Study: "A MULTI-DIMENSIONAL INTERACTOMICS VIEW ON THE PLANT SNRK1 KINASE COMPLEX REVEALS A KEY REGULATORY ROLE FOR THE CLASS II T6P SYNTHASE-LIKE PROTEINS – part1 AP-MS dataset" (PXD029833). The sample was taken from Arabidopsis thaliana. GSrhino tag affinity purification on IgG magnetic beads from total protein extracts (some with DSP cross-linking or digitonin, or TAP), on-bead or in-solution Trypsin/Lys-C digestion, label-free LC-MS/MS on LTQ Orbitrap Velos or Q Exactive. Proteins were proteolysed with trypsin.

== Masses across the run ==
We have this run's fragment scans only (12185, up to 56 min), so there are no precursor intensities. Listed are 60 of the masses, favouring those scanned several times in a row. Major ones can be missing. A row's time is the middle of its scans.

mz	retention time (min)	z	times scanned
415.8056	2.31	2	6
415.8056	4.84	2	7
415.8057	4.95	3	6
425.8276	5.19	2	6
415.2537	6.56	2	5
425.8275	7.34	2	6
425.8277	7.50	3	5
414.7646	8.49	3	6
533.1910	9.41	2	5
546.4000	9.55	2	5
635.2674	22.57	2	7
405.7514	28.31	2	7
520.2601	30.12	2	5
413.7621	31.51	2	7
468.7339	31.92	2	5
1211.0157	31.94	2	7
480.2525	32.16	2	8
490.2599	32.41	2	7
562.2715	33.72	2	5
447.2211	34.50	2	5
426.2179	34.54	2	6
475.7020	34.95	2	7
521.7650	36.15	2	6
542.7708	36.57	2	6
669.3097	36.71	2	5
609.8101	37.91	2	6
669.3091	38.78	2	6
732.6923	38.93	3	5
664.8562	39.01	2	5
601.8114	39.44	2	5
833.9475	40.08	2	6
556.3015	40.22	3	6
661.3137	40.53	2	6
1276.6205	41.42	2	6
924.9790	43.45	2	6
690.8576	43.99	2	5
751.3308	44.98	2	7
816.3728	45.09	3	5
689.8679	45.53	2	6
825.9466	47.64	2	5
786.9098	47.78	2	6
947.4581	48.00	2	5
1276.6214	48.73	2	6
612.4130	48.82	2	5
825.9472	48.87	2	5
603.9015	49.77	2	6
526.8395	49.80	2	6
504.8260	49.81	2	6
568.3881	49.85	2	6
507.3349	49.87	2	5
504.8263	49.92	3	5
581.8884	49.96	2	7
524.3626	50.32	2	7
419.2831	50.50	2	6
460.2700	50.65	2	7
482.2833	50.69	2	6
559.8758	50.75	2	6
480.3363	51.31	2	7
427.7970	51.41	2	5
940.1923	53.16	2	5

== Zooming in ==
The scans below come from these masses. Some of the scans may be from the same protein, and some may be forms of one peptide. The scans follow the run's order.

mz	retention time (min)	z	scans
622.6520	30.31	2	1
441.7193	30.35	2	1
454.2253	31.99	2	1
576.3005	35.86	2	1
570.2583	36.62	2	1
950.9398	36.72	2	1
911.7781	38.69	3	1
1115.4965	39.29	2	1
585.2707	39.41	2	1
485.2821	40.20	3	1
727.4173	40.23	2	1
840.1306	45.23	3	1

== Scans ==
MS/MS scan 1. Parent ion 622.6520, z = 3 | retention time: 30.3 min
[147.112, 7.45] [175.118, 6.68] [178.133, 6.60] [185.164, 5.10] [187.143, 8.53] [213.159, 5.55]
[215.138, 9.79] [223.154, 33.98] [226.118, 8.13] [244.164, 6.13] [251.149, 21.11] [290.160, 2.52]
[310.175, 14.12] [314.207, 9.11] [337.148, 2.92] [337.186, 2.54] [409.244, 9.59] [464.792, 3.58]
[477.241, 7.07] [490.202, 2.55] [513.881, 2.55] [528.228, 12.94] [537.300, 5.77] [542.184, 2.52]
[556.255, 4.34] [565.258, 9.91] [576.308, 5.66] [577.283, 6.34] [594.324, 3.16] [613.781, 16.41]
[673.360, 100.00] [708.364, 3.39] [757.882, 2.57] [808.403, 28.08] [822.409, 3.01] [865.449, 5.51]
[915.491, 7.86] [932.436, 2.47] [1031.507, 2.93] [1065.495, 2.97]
First choice: HITLENNENKPVTNSR
Est. probability: 99%
From: YTH domain-containing protein ECT2 (ECT2, Q9LJE5) (or a close relative)
Peak annotations:
[147.112, 7.45][?] [175.118, 6.68][y1] [178.133, 6.60][?] [185.164, 5.10][?] [187.143, 8.53][int. IT-CO] [213.159, 5.55][?]
[215.138, 9.79][int. IT] [223.154, 33.98][a2] [226.118, 8.13][?] [244.164, 6.13][?] [251.149, 21.11][b2] [290.160, 2.52][?]
[310.175, 14.12][?] [314.207, 9.11][?] [337.148, 2.92][?] [337.186, 2.54][y6++] [409.244, 9.59][?] [464.792, 3.58][?]
[477.241, 7.07][y4] [490.202, 2.55][?] [513.881, 2.55][?] [528.228, 12.94][?] [537.300, 5.77][?] [542.184, 2.52][?]
[556.255, 4.34][?] [565.258, 9.91][?] [576.308, 5.66][y5] [577.283, 6.34][?] [594.324, 3.16][b5] [613.781, 16.41][?]
[673.360, 100.00][y6] [708.364, 3.39][b6] [757.882, 2.57][y13++] [808.403, 28.08][y14++] [822.409, 3.01][b7] [865.449, 5.51][?]
[915.491, 7.86][y8] [932.436, 2.47][?] [1031.507, 2.93][?] [1065.495, 2.97][b9]

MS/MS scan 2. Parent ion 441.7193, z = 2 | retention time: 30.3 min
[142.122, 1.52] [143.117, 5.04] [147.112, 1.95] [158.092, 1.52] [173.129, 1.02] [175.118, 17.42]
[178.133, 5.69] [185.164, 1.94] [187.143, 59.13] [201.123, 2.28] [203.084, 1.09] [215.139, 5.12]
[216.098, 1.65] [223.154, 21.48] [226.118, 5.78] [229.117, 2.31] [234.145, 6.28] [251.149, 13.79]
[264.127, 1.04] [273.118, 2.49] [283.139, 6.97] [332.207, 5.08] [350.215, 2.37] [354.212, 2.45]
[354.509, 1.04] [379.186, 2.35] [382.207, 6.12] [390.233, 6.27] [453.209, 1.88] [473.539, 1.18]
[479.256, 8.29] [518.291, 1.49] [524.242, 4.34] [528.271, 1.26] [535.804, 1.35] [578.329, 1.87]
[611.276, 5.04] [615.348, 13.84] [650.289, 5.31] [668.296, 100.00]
First choice: TIGSAYDR
Est. probability: 98%
From: Nuclear speckle RNA-binding protein A (NSRA, A1A6K6)
Peak annotations:
[142.122, 1.52][?] [143.117, 5.04][?] [147.112, 1.95][?] [158.092, 1.52][y1-NH3] [173.129, 1.02][?] [175.118, 17.42][y1]
[178.133, 5.69][?] [185.164, 1.94][?] [187.143, 59.13][a2] [201.123, 2.28][?] [203.084, 1.09][?] [215.139, 5.12][b2]
[216.098, 1.65][int. GSA] [223.154, 21.48][?] [226.118, 5.78][?] [229.117, 2.31][?] [234.145, 6.28][?] [251.149, 13.79][?]
[264.127, 1.04][?] [273.118, 2.49][y2-NH3] [283.139, 6.97][?] [332.207, 5.08][?] [350.215, 2.37][?] [354.212, 2.45][?]
[354.509, 1.04][?] [379.186, 2.35][?] [382.207, 6.12][?] [390.233, 6.27][?] [453.209, 1.88][y3] [473.539, 1.18][?]
[479.256, 8.29][?] [518.291, 1.49][?] [524.242, 4.34][y4] [528.271, 1.26][?] [535.804, 1.35][?] [578.329, 1.87][?]
[611.276, 5.04][y5] [615.348, 13.84][?] [650.289, 5.31][y6-H2O] [668.296, 100.00][y6]

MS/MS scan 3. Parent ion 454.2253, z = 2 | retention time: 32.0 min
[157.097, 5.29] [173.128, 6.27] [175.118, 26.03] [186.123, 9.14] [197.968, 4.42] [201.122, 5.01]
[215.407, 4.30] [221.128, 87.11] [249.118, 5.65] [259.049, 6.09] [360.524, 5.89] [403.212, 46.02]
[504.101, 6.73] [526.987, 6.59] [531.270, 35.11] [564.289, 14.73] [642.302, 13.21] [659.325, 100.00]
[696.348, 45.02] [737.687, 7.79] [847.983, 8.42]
First choice: unknown

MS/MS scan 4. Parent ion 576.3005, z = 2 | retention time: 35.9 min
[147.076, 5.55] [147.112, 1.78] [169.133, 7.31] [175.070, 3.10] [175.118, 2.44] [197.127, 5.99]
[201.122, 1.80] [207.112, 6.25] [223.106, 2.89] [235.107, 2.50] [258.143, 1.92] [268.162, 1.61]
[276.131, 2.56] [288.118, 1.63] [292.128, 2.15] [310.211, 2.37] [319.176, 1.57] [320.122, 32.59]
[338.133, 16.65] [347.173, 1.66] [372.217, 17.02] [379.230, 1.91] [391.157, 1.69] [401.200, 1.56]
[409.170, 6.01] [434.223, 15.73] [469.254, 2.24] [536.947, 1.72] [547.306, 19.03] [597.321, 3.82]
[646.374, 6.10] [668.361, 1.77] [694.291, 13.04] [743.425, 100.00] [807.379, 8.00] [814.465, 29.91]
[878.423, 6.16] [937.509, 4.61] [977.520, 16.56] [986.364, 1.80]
First choice: SSYAPVISAEK
Est. probability: 99%
From: Tubulin alpha-6 chain (TUBA6, P29511) (or a close relative)
Peak annotations:
[147.076, 5.55][a2] [147.112, 1.78][y1] [169.133, 7.31][int. PV-CO] [175.070, 3.10][b2] [175.118, 2.44][?] [197.127, 5.99][int. PV]
[201.122, 1.80][int. IS] [207.112, 6.25][int. YA-CO] [223.106, 2.89][?] [235.107, 2.50][int. YA] [258.143, 1.92][y2-H2O] [268.162, 1.61][int. APV]
[276.131, 2.56][?] [288.118, 1.63][int. SAE] [292.128, 2.15][?] [310.211, 2.37][int. PVI] [319.176, 1.57][?] [320.122, 32.59][b3-H2O]
[338.133, 16.65][b3] [347.173, 1.66][?] [372.217, 17.02][y7++] [379.230, 1.91][?] [391.157, 1.69][b4-H2O] [401.200, 1.56][int. ISAE]
[409.170, 6.01][b4] [434.223, 15.73][y4] [469.254, 2.24][?] [536.947, 1.72][?] [547.306, 19.03][y5] [597.321, 3.82][int. PVISAE]
[646.374, 6.10][y6] [668.361, 1.77][?] [694.291, 13.04][?] [743.425, 100.00][y7] [807.379, 8.00][?] [814.465, 29.91][y8]
[878.423, 6.16][?] [937.509, 4.61][?] [977.520, 16.56][y9] [986.364, 1.80][?]

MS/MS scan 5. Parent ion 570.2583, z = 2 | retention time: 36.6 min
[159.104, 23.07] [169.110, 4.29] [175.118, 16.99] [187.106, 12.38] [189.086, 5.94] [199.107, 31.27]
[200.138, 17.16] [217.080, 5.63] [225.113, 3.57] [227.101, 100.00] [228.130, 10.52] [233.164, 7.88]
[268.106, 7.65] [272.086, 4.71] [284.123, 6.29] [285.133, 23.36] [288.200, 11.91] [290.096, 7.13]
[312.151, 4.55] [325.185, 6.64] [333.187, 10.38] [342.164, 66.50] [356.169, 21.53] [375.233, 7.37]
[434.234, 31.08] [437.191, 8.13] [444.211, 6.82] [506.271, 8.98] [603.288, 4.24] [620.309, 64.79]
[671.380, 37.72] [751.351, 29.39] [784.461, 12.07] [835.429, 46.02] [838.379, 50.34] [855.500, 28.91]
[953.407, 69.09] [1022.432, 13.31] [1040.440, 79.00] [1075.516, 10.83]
First choice: VSDSMWTSAR
Est. probability: 99%
From: Zinc finger CCCH domain-containing protein 19 (NERD, Q9SIV5)
Peak annotations:
[159.104, 23.07][?] [169.110, 4.29][?] [175.118, 16.99][y1] [187.106, 12.38][b2] [189.086, 5.94][int. TS] [199.107, 31.27][?]
[200.138, 17.16][?] [217.080, 5.63][?] [225.113, 3.57][?] [227.101, 100.00][?] [228.130, 10.52][?] [233.164, 7.88][?]
[268.106, 7.65][?] [272.086, 4.71][int. SDS-H2O] [284.123, 6.29][b3-H2O] [285.133, 23.36][?] [288.200, 11.91][?] [290.096, 7.13][int. SDS]
[312.151, 4.55][?] [325.185, 6.64][?] [333.187, 10.38][y3] [342.164, 66.50][?] [356.169, 21.53][?] [375.233, 7.37][?]
[434.234, 31.08][y4] [437.191, 8.13][?] [444.211, 6.82][?] [506.271, 8.98][?] [603.288, 4.24][y5-NH3] [620.309, 64.79][y5]
[671.380, 37.72][?] [751.351, 29.39][y6] [784.461, 12.07][?] [835.429, 46.02][?] [838.379, 50.34][y7] [855.500, 28.91][?]
[953.407, 69.09][y8] [1022.432, 13.31][y9-H2O] [1040.440, 79.00][y9] [1075.516, 10.83][?]

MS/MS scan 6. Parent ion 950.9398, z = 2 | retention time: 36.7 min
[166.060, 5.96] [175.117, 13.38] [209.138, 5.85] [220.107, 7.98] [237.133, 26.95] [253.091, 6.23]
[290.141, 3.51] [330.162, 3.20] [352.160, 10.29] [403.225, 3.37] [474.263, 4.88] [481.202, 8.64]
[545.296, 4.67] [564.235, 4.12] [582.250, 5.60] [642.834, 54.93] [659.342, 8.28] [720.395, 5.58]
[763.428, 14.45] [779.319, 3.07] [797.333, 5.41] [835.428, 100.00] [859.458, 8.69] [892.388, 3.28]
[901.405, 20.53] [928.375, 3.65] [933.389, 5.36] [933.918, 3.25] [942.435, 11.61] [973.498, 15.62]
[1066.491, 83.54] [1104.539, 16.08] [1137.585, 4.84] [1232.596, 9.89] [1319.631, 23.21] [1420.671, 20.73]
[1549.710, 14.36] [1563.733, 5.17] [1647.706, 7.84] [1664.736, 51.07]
First choice: VHDETSQMNSINAAIDR
Est. probability: 99%
From: Protein SUPPRESSOR OF FRI 4 (SUF4, Q9C5G0)
Peak annotations:
[166.060, 5.96][?] [175.117, 13.38][y1] [209.138, 5.85][a2] [220.107, 7.98][?] [237.133, 26.95][b2] [253.091, 6.23][int. HD]
[290.141, 3.51][y2] [330.162, 3.20][?] [352.160, 10.29][b3] [403.225, 3.37][y3] [474.263, 4.88][y4] [481.202, 8.64][b4]
[545.296, 4.67][y5] [564.235, 4.12][b5-H2O] [582.250, 5.60][b5] [642.834, 54.93][?] [659.342, 8.28][y6] [720.395, 5.58][?]
[763.428, 14.45][?] [779.319, 3.07][b7-H2O] [797.333, 5.41][b7] [835.428, 100.00][?] [859.458, 8.69][y8] [892.388, 3.28][y16-H2O++]
[901.405, 20.53][y16++] [928.375, 3.65][b8] [933.389, 5.36][?] [933.918, 3.25][?] [942.435, 11.61][prec-NH3++] [973.498, 15.62][y9]
[1066.491, 83.54][?] [1104.539, 16.08][y10] [1137.585, 4.84][?] [1232.596, 9.89][y11] [1319.631, 23.21][y12] [1420.671, 20.73][y13]
[1549.710, 14.36][y14] [1563.733, 5.17][?] [1647.706, 7.84][y15-NH3] [1664.736, 51.07][y15]

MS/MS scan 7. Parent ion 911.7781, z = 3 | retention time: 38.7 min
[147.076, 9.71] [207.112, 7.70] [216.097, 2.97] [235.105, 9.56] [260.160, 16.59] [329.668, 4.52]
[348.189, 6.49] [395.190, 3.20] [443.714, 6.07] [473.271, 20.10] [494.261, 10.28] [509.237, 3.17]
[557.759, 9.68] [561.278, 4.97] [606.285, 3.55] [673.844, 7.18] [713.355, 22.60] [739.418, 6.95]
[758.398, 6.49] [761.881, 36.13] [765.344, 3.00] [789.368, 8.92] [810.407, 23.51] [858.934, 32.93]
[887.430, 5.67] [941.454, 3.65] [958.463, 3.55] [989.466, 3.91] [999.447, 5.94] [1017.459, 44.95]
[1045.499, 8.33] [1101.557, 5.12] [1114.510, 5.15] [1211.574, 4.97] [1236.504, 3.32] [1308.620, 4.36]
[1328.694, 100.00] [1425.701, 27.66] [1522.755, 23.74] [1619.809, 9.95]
First choice: HPTPQPMPMPPPPPSVSANSAQSQPR
Est. probability: 90%
From: ESP1 (AXX17_At1g68120, A0A178W8Y4)
Peak annotations:
[147.076, 9.71][?] [207.112, 7.70][?] [216.097, 2.97][int. QS] [235.105, 9.56][?] [260.160, 16.59][?] [329.668, 4.52][b6++]
[348.189, 6.49][?] [395.190, 3.20][b7++] [443.714, 6.07][b8++] [473.271, 20.10][?] [494.261, 10.28][?] [509.237, 3.17][b9++]
[557.759, 9.68][b10++] [561.278, 4.97][b5] [606.285, 3.55][b11++] [673.844, 7.18][?] [713.355, 22.60][y14++] [739.418, 6.95][?]
[758.398, 6.49][?] [761.881, 36.13][y15++] [765.344, 3.00][?] [789.368, 8.92][b7] [810.407, 23.51][y16++] [858.934, 32.93][y17++]
[887.430, 5.67][y8] [941.454, 3.65][?] [958.463, 3.55][y9] [989.466, 3.91][a9] [999.447, 5.94][b9-H2O] [1017.459, 44.95][b9]
[1045.499, 8.33][y10] [1101.557, 5.12][?] [1114.510, 5.15][b10] [1211.574, 4.97][b11] [1236.504, 3.32][?] [1308.620, 4.36][b12]
[1328.694, 100.00][?] [1425.701, 27.66][y14] [1522.755, 23.74][y15] [1619.809, 9.95][y16]

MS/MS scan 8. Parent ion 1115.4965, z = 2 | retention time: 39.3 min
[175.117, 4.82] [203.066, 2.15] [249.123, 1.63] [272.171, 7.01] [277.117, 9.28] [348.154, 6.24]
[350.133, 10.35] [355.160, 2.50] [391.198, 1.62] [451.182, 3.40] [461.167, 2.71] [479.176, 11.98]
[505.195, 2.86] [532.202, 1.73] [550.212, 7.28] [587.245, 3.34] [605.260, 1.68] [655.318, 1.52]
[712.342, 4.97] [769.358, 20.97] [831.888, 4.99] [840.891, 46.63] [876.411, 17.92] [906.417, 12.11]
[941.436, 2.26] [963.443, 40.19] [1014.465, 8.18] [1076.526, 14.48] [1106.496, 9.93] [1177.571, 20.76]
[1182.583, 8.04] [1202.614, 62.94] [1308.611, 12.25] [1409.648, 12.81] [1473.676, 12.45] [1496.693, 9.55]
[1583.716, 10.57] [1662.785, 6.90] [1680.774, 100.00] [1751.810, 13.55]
First choice: SDFEAPSSTMTIGHGGGYYPR
Est. probability: 99%
From: Nuclear speckle RNA-binding protein A (NSRA, A1A6K6)
Peak annotations:
[175.117, 4.82][y1] [203.066, 2.15][b2] [249.123, 1.63][int. FE-CO] [272.171, 7.01][y2] [277.117, 9.28][int. FE] [348.154, 6.24][int. FEA]
[350.133, 10.35][b3] [355.160, 2.50][?] [391.198, 1.62][?] [451.182, 3.40][a4] [461.167, 2.71][b4-H2O] [479.176, 11.98][b4]
[505.195, 2.86][?] [532.202, 1.73][b5-H2O] [550.212, 7.28][b5] [587.245, 3.34][?] [605.260, 1.68][int. PSSTMT] [655.318, 1.52][y5]
[712.342, 4.97][y6] [769.358, 20.97][y7] [831.888, 4.99][y16-H2O++] [840.891, 46.63][y16++] [876.411, 17.92][y17++] [906.417, 12.11][y8]
[941.436, 2.26][?] [963.443, 40.19][y9] [1014.465, 8.18][y19++] [1076.526, 14.48][y10] [1106.496, 9.93][prec-H2O++] [1177.571, 20.76][y11]
[1182.583, 8.04][?] [1202.614, 62.94][?] [1308.611, 12.25][y12] [1409.648, 12.81][y13] [1473.676, 12.45][?] [1496.693, 9.55][y14]
[1583.716, 10.57][y15] [1662.785, 6.90][?] [1680.774, 100.00][y16] [1751.810, 13.55][y17]

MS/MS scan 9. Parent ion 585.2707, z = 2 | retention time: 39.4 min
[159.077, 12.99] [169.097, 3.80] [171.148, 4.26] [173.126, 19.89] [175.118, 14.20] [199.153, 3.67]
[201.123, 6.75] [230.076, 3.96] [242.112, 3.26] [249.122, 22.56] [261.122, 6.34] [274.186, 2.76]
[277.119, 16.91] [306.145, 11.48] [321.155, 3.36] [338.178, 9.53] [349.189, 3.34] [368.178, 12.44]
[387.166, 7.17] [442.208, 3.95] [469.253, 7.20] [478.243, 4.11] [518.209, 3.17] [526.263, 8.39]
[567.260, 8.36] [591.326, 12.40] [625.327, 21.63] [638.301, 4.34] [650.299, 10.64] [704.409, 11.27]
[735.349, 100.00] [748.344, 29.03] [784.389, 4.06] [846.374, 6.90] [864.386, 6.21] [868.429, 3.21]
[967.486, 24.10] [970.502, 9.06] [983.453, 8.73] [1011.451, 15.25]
First choice: SAFEPASMMAK
Est. probability: 99%
From: Tubulin alpha-6 chain (TUBA6, P29511) (or a close relative)
Peak annotations:
[159.077, 12.99][b2] [169.097, 3.80][?] [171.148, 4.26][?] [173.126, 19.89][?] [175.118, 14.20][?] [199.153, 3.67][?]
[201.123, 6.75][y2-NH3] [230.076, 3.96][?] [242.112, 3.26][?] [249.122, 22.56][?] [261.122, 6.34][?] [274.186, 2.76][?]
[277.119, 16.91][?] [306.145, 11.48][b3] [321.155, 3.36][?] [338.178, 9.53][?] [349.189, 3.34][y3] [368.178, 12.44][y7++]
[387.166, 7.17][int. PASM] [442.208, 3.95][?] [469.253, 7.20][?] [478.243, 4.11][?] [518.209, 3.17][int. PASMM] [526.263, 8.39][?]
[567.260, 8.36][y5] [591.326, 12.40][?] [625.327, 21.63][?] [638.301, 4.34][y6] [650.299, 10.64][?] [704.409, 11.27][?]
[735.349, 100.00][y7] [748.344, 29.03][?] [784.389, 4.06][?] [846.374, 6.90][y8-H2O] [864.386, 6.21][y8] [868.429, 3.21][?]
[967.486, 24.10][?] [970.502, 9.06][?] [983.453, 8.73][?] [1011.451, 15.25][y9]

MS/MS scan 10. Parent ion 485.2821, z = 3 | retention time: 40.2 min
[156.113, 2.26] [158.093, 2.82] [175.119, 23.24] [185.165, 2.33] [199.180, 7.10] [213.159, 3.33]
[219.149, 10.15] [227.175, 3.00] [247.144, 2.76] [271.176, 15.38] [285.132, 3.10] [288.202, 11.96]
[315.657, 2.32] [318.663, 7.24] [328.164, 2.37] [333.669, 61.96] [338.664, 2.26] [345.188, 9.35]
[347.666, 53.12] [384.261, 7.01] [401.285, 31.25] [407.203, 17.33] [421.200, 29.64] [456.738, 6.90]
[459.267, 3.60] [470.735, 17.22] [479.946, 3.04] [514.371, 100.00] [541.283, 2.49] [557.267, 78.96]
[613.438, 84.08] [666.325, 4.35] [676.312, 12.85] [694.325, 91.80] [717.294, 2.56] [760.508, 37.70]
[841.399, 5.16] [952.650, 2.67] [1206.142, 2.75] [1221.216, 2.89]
First choice: STRPDHFVIILR
Est. probability: 99%
From: P-loop containing nucleoside triphosphate hydrolases superfamily protein (MQB2.8, F4K7T1)
Peak annotations:
[156.113, 2.26][?] [158.093, 2.82][y1-NH3] [175.119, 23.24][y1] [185.165, 2.33][int. VI-CO] [199.180, 7.10][int. II-CO] [213.159, 3.33][int. VI]
[219.149, 10.15][int. FV-CO] [227.175, 3.00][int. II] [247.144, 2.76][int. FV] [271.176, 15.38][y2-NH3] [285.132, 3.10][int. HF] [288.202, 11.96][y2]
[315.657, 2.32][?] [318.663, 7.24][?] [328.164, 2.37][b3-NH3] [333.669, 61.96][?] [338.664, 2.26][b6-H2O++] [345.188, 9.35][b3]
[347.666, 53.12][b6++] [384.261, 7.01][y3-NH3] [401.285, 31.25][y3] [407.203, 17.33][?] [421.200, 29.64][b7++] [456.738, 6.90][?]
[459.267, 3.60][?] [470.735, 17.22][b8++] [479.946, 3.04][?] [514.371, 100.00][y4] [541.283, 2.49][?] [557.267, 78.96][b5]
[613.438, 84.08][y5] [666.325, 4.35][?] [676.312, 12.85][b6-H2O] [694.325, 91.80][b6] [717.294, 2.56][?] [760.508, 37.70][y6]
[841.399, 5.16][b7] [952.650, 2.67][?] [1206.142, 2.75][?] [1221.216, 2.89][?]

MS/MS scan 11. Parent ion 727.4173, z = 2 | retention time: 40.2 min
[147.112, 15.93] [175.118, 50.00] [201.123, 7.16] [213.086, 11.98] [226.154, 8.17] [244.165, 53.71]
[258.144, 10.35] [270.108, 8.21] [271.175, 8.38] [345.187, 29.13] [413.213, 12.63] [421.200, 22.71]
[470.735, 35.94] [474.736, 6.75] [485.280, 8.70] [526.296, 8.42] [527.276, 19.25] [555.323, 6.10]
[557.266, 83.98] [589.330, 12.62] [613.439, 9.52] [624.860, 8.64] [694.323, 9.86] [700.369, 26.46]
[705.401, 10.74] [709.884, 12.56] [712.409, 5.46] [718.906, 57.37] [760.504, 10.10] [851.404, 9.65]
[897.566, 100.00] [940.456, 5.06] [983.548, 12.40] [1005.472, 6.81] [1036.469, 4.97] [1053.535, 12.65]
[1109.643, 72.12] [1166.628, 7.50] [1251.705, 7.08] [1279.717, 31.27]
The same neutral mass as scan 10, at another charge and at about the same time. Shared peaks include scan 10's b3, b5, b6, b7++, b8++, y1, y5 and y6.
First choice: STRPDHFVIILR
Est. probability: 99%
From: P-loop containing nucleoside triphosphate hydrolases superfamily protein (MQB2.8, F4K7T1)
Peak annotations:
[147.112, 15.93][?] [175.118, 50.00][y1] [201.123, 7.16][?] [213.086, 11.98][int. PD] [226.154, 8.17][?] [244.165, 53.71][?]
[258.144, 10.35][?] [270.108, 8.21][?] [271.175, 8.38][y2-NH3] [345.187, 29.13][b3] [413.213, 12.63][?] [421.200, 22.71][b7++]
[470.735, 35.94][b8++] [474.736, 6.75][?] [485.280, 8.70][?] [526.296, 8.42][?] [527.276, 19.25][b9++] [555.323, 6.10][y9++]
[557.266, 83.98][b5] [589.330, 12.62][?] [613.439, 9.52][y5] [624.860, 8.64][y10-NH3++] [694.323, 9.86][b6] [700.369, 26.46][?]
[705.401, 10.74][?] [709.884, 12.56][?] [712.409, 5.46][?] [718.906, 57.37][prec-NH3++] [760.504, 10.10][y6] [851.404, 9.65][?]
[897.566, 100.00][y7] [940.456, 5.06][b8] [983.548, 12.40][?] [1005.472, 6.81][?] [1036.469, 4.97][?] [1053.535, 12.65][b9]
[1109.643, 72.12][y9] [1166.628, 7.50][b10] [1251.705, 7.08][?] [1279.717, 31.27][b11]

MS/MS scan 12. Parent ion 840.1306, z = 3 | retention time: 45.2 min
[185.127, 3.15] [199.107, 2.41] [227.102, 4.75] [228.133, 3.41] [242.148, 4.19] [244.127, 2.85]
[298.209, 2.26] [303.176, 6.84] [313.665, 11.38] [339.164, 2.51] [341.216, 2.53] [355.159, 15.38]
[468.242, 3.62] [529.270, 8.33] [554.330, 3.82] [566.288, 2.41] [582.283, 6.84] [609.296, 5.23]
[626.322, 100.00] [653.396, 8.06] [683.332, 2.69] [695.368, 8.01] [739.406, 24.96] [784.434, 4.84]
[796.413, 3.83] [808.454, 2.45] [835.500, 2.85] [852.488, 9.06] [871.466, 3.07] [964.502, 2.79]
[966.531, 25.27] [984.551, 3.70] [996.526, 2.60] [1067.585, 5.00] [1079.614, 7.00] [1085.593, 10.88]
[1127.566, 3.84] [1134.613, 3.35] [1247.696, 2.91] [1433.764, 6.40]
First choice: ALLQQVMSLTPEQINLLPPEQR
Est. probability: 99%
From: ESP1 (AXX17_At1g68120, A0A178W8Y4)
Peak annotations:
[185.127, 3.15][b2] [199.107, 2.41][int. TP] [227.102, 4.75][int. PE] [228.133, 3.41][int. QV] [242.148, 4.19][int. LQ] [244.127, 2.85][?]
[298.209, 2.26][b3] [303.176, 6.84][y2] [313.665, 11.38][y5++] [339.164, 2.51][?] [341.216, 2.53][int. INL] [355.159, 15.38][int. PEQ]
[468.242, 3.62][int. PEQI] [529.270, 8.33][y4] [554.330, 3.82][b5] [566.288, 2.41][?] [582.283, 6.84][int. PEQIN] [609.296, 5.23][y5-NH3]
[626.322, 100.00][y5] [653.396, 8.06][b6] [683.332, 2.69][?] [695.368, 8.01][int. PEQINL] [739.406, 24.96][y6] [784.434, 4.84][b7]
[796.413, 3.83][?] [808.454, 2.45][?] [835.500, 2.85][?] [852.488, 9.06][y7] [871.466, 3.07][b8] [964.502, 2.79][?]
[966.531, 25.27][y8] [984.551, 3.70][b9] [996.526, 2.60][?] [1067.585, 5.00][b10-H2O] [1079.614, 7.00][y9] [1085.593, 10.88][b10]
[1127.566, 3.84][?] [1134.613, 3.35][?] [1247.696, 2.91][?] [1433.764, 6.40][y12]

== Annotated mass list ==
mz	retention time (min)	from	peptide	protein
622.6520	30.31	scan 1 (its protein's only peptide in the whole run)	HITLENNENKPVTNSR	ECT2 (or a close relative) (rests on one peptide)
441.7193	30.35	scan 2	TIGSAYDR	NSRA
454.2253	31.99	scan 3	unknown	-
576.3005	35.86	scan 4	SSYAPVISAEK	TUBA6 (or a close relative)
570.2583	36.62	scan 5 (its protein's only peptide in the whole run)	VSDSMWTSAR	NERD (rests on one peptide)
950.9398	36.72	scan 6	VHDETSQMNSINAAIDR	SUF4
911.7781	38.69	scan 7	HPTPQPMPMPPPPPSVSANSAQSQPR	ESP1 (A0A178W8Y4)
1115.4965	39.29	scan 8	SDFEAPSSTMTIGHGGGYYPR	NSRA
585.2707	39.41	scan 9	SAFEPASMMAK	TUBA6 (or a close relative)
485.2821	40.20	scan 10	STRPDHFVIILR	MQB2.8
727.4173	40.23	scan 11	STRPDHFVIILR	MQB2.8
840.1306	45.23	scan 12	ALLQQVMSLTPEQINLLPPEQR	ESP1 (A0A178W8Y4)

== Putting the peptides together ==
- Scans 2 and 8: 2 peptides of Nuclear speckle RNA-binding protein A (NSRA, A1A6K6). These scans cover residues 25-45 and 56-63 of its 233 residues.
- Scans 4 and 9: 2 peptides of Tubulin alpha-6 chain (TUBA6, P29511). These scans cover residues 270-280 and 294-304 of its 450 residues. Each could also come from a close relative.
- Scans 7 and 12: 2 peptides of ESP1 (AXX17_At1g68120, A0A178W8Y4). These scans cover residues 125-150 and 355-376 of its 388 residues.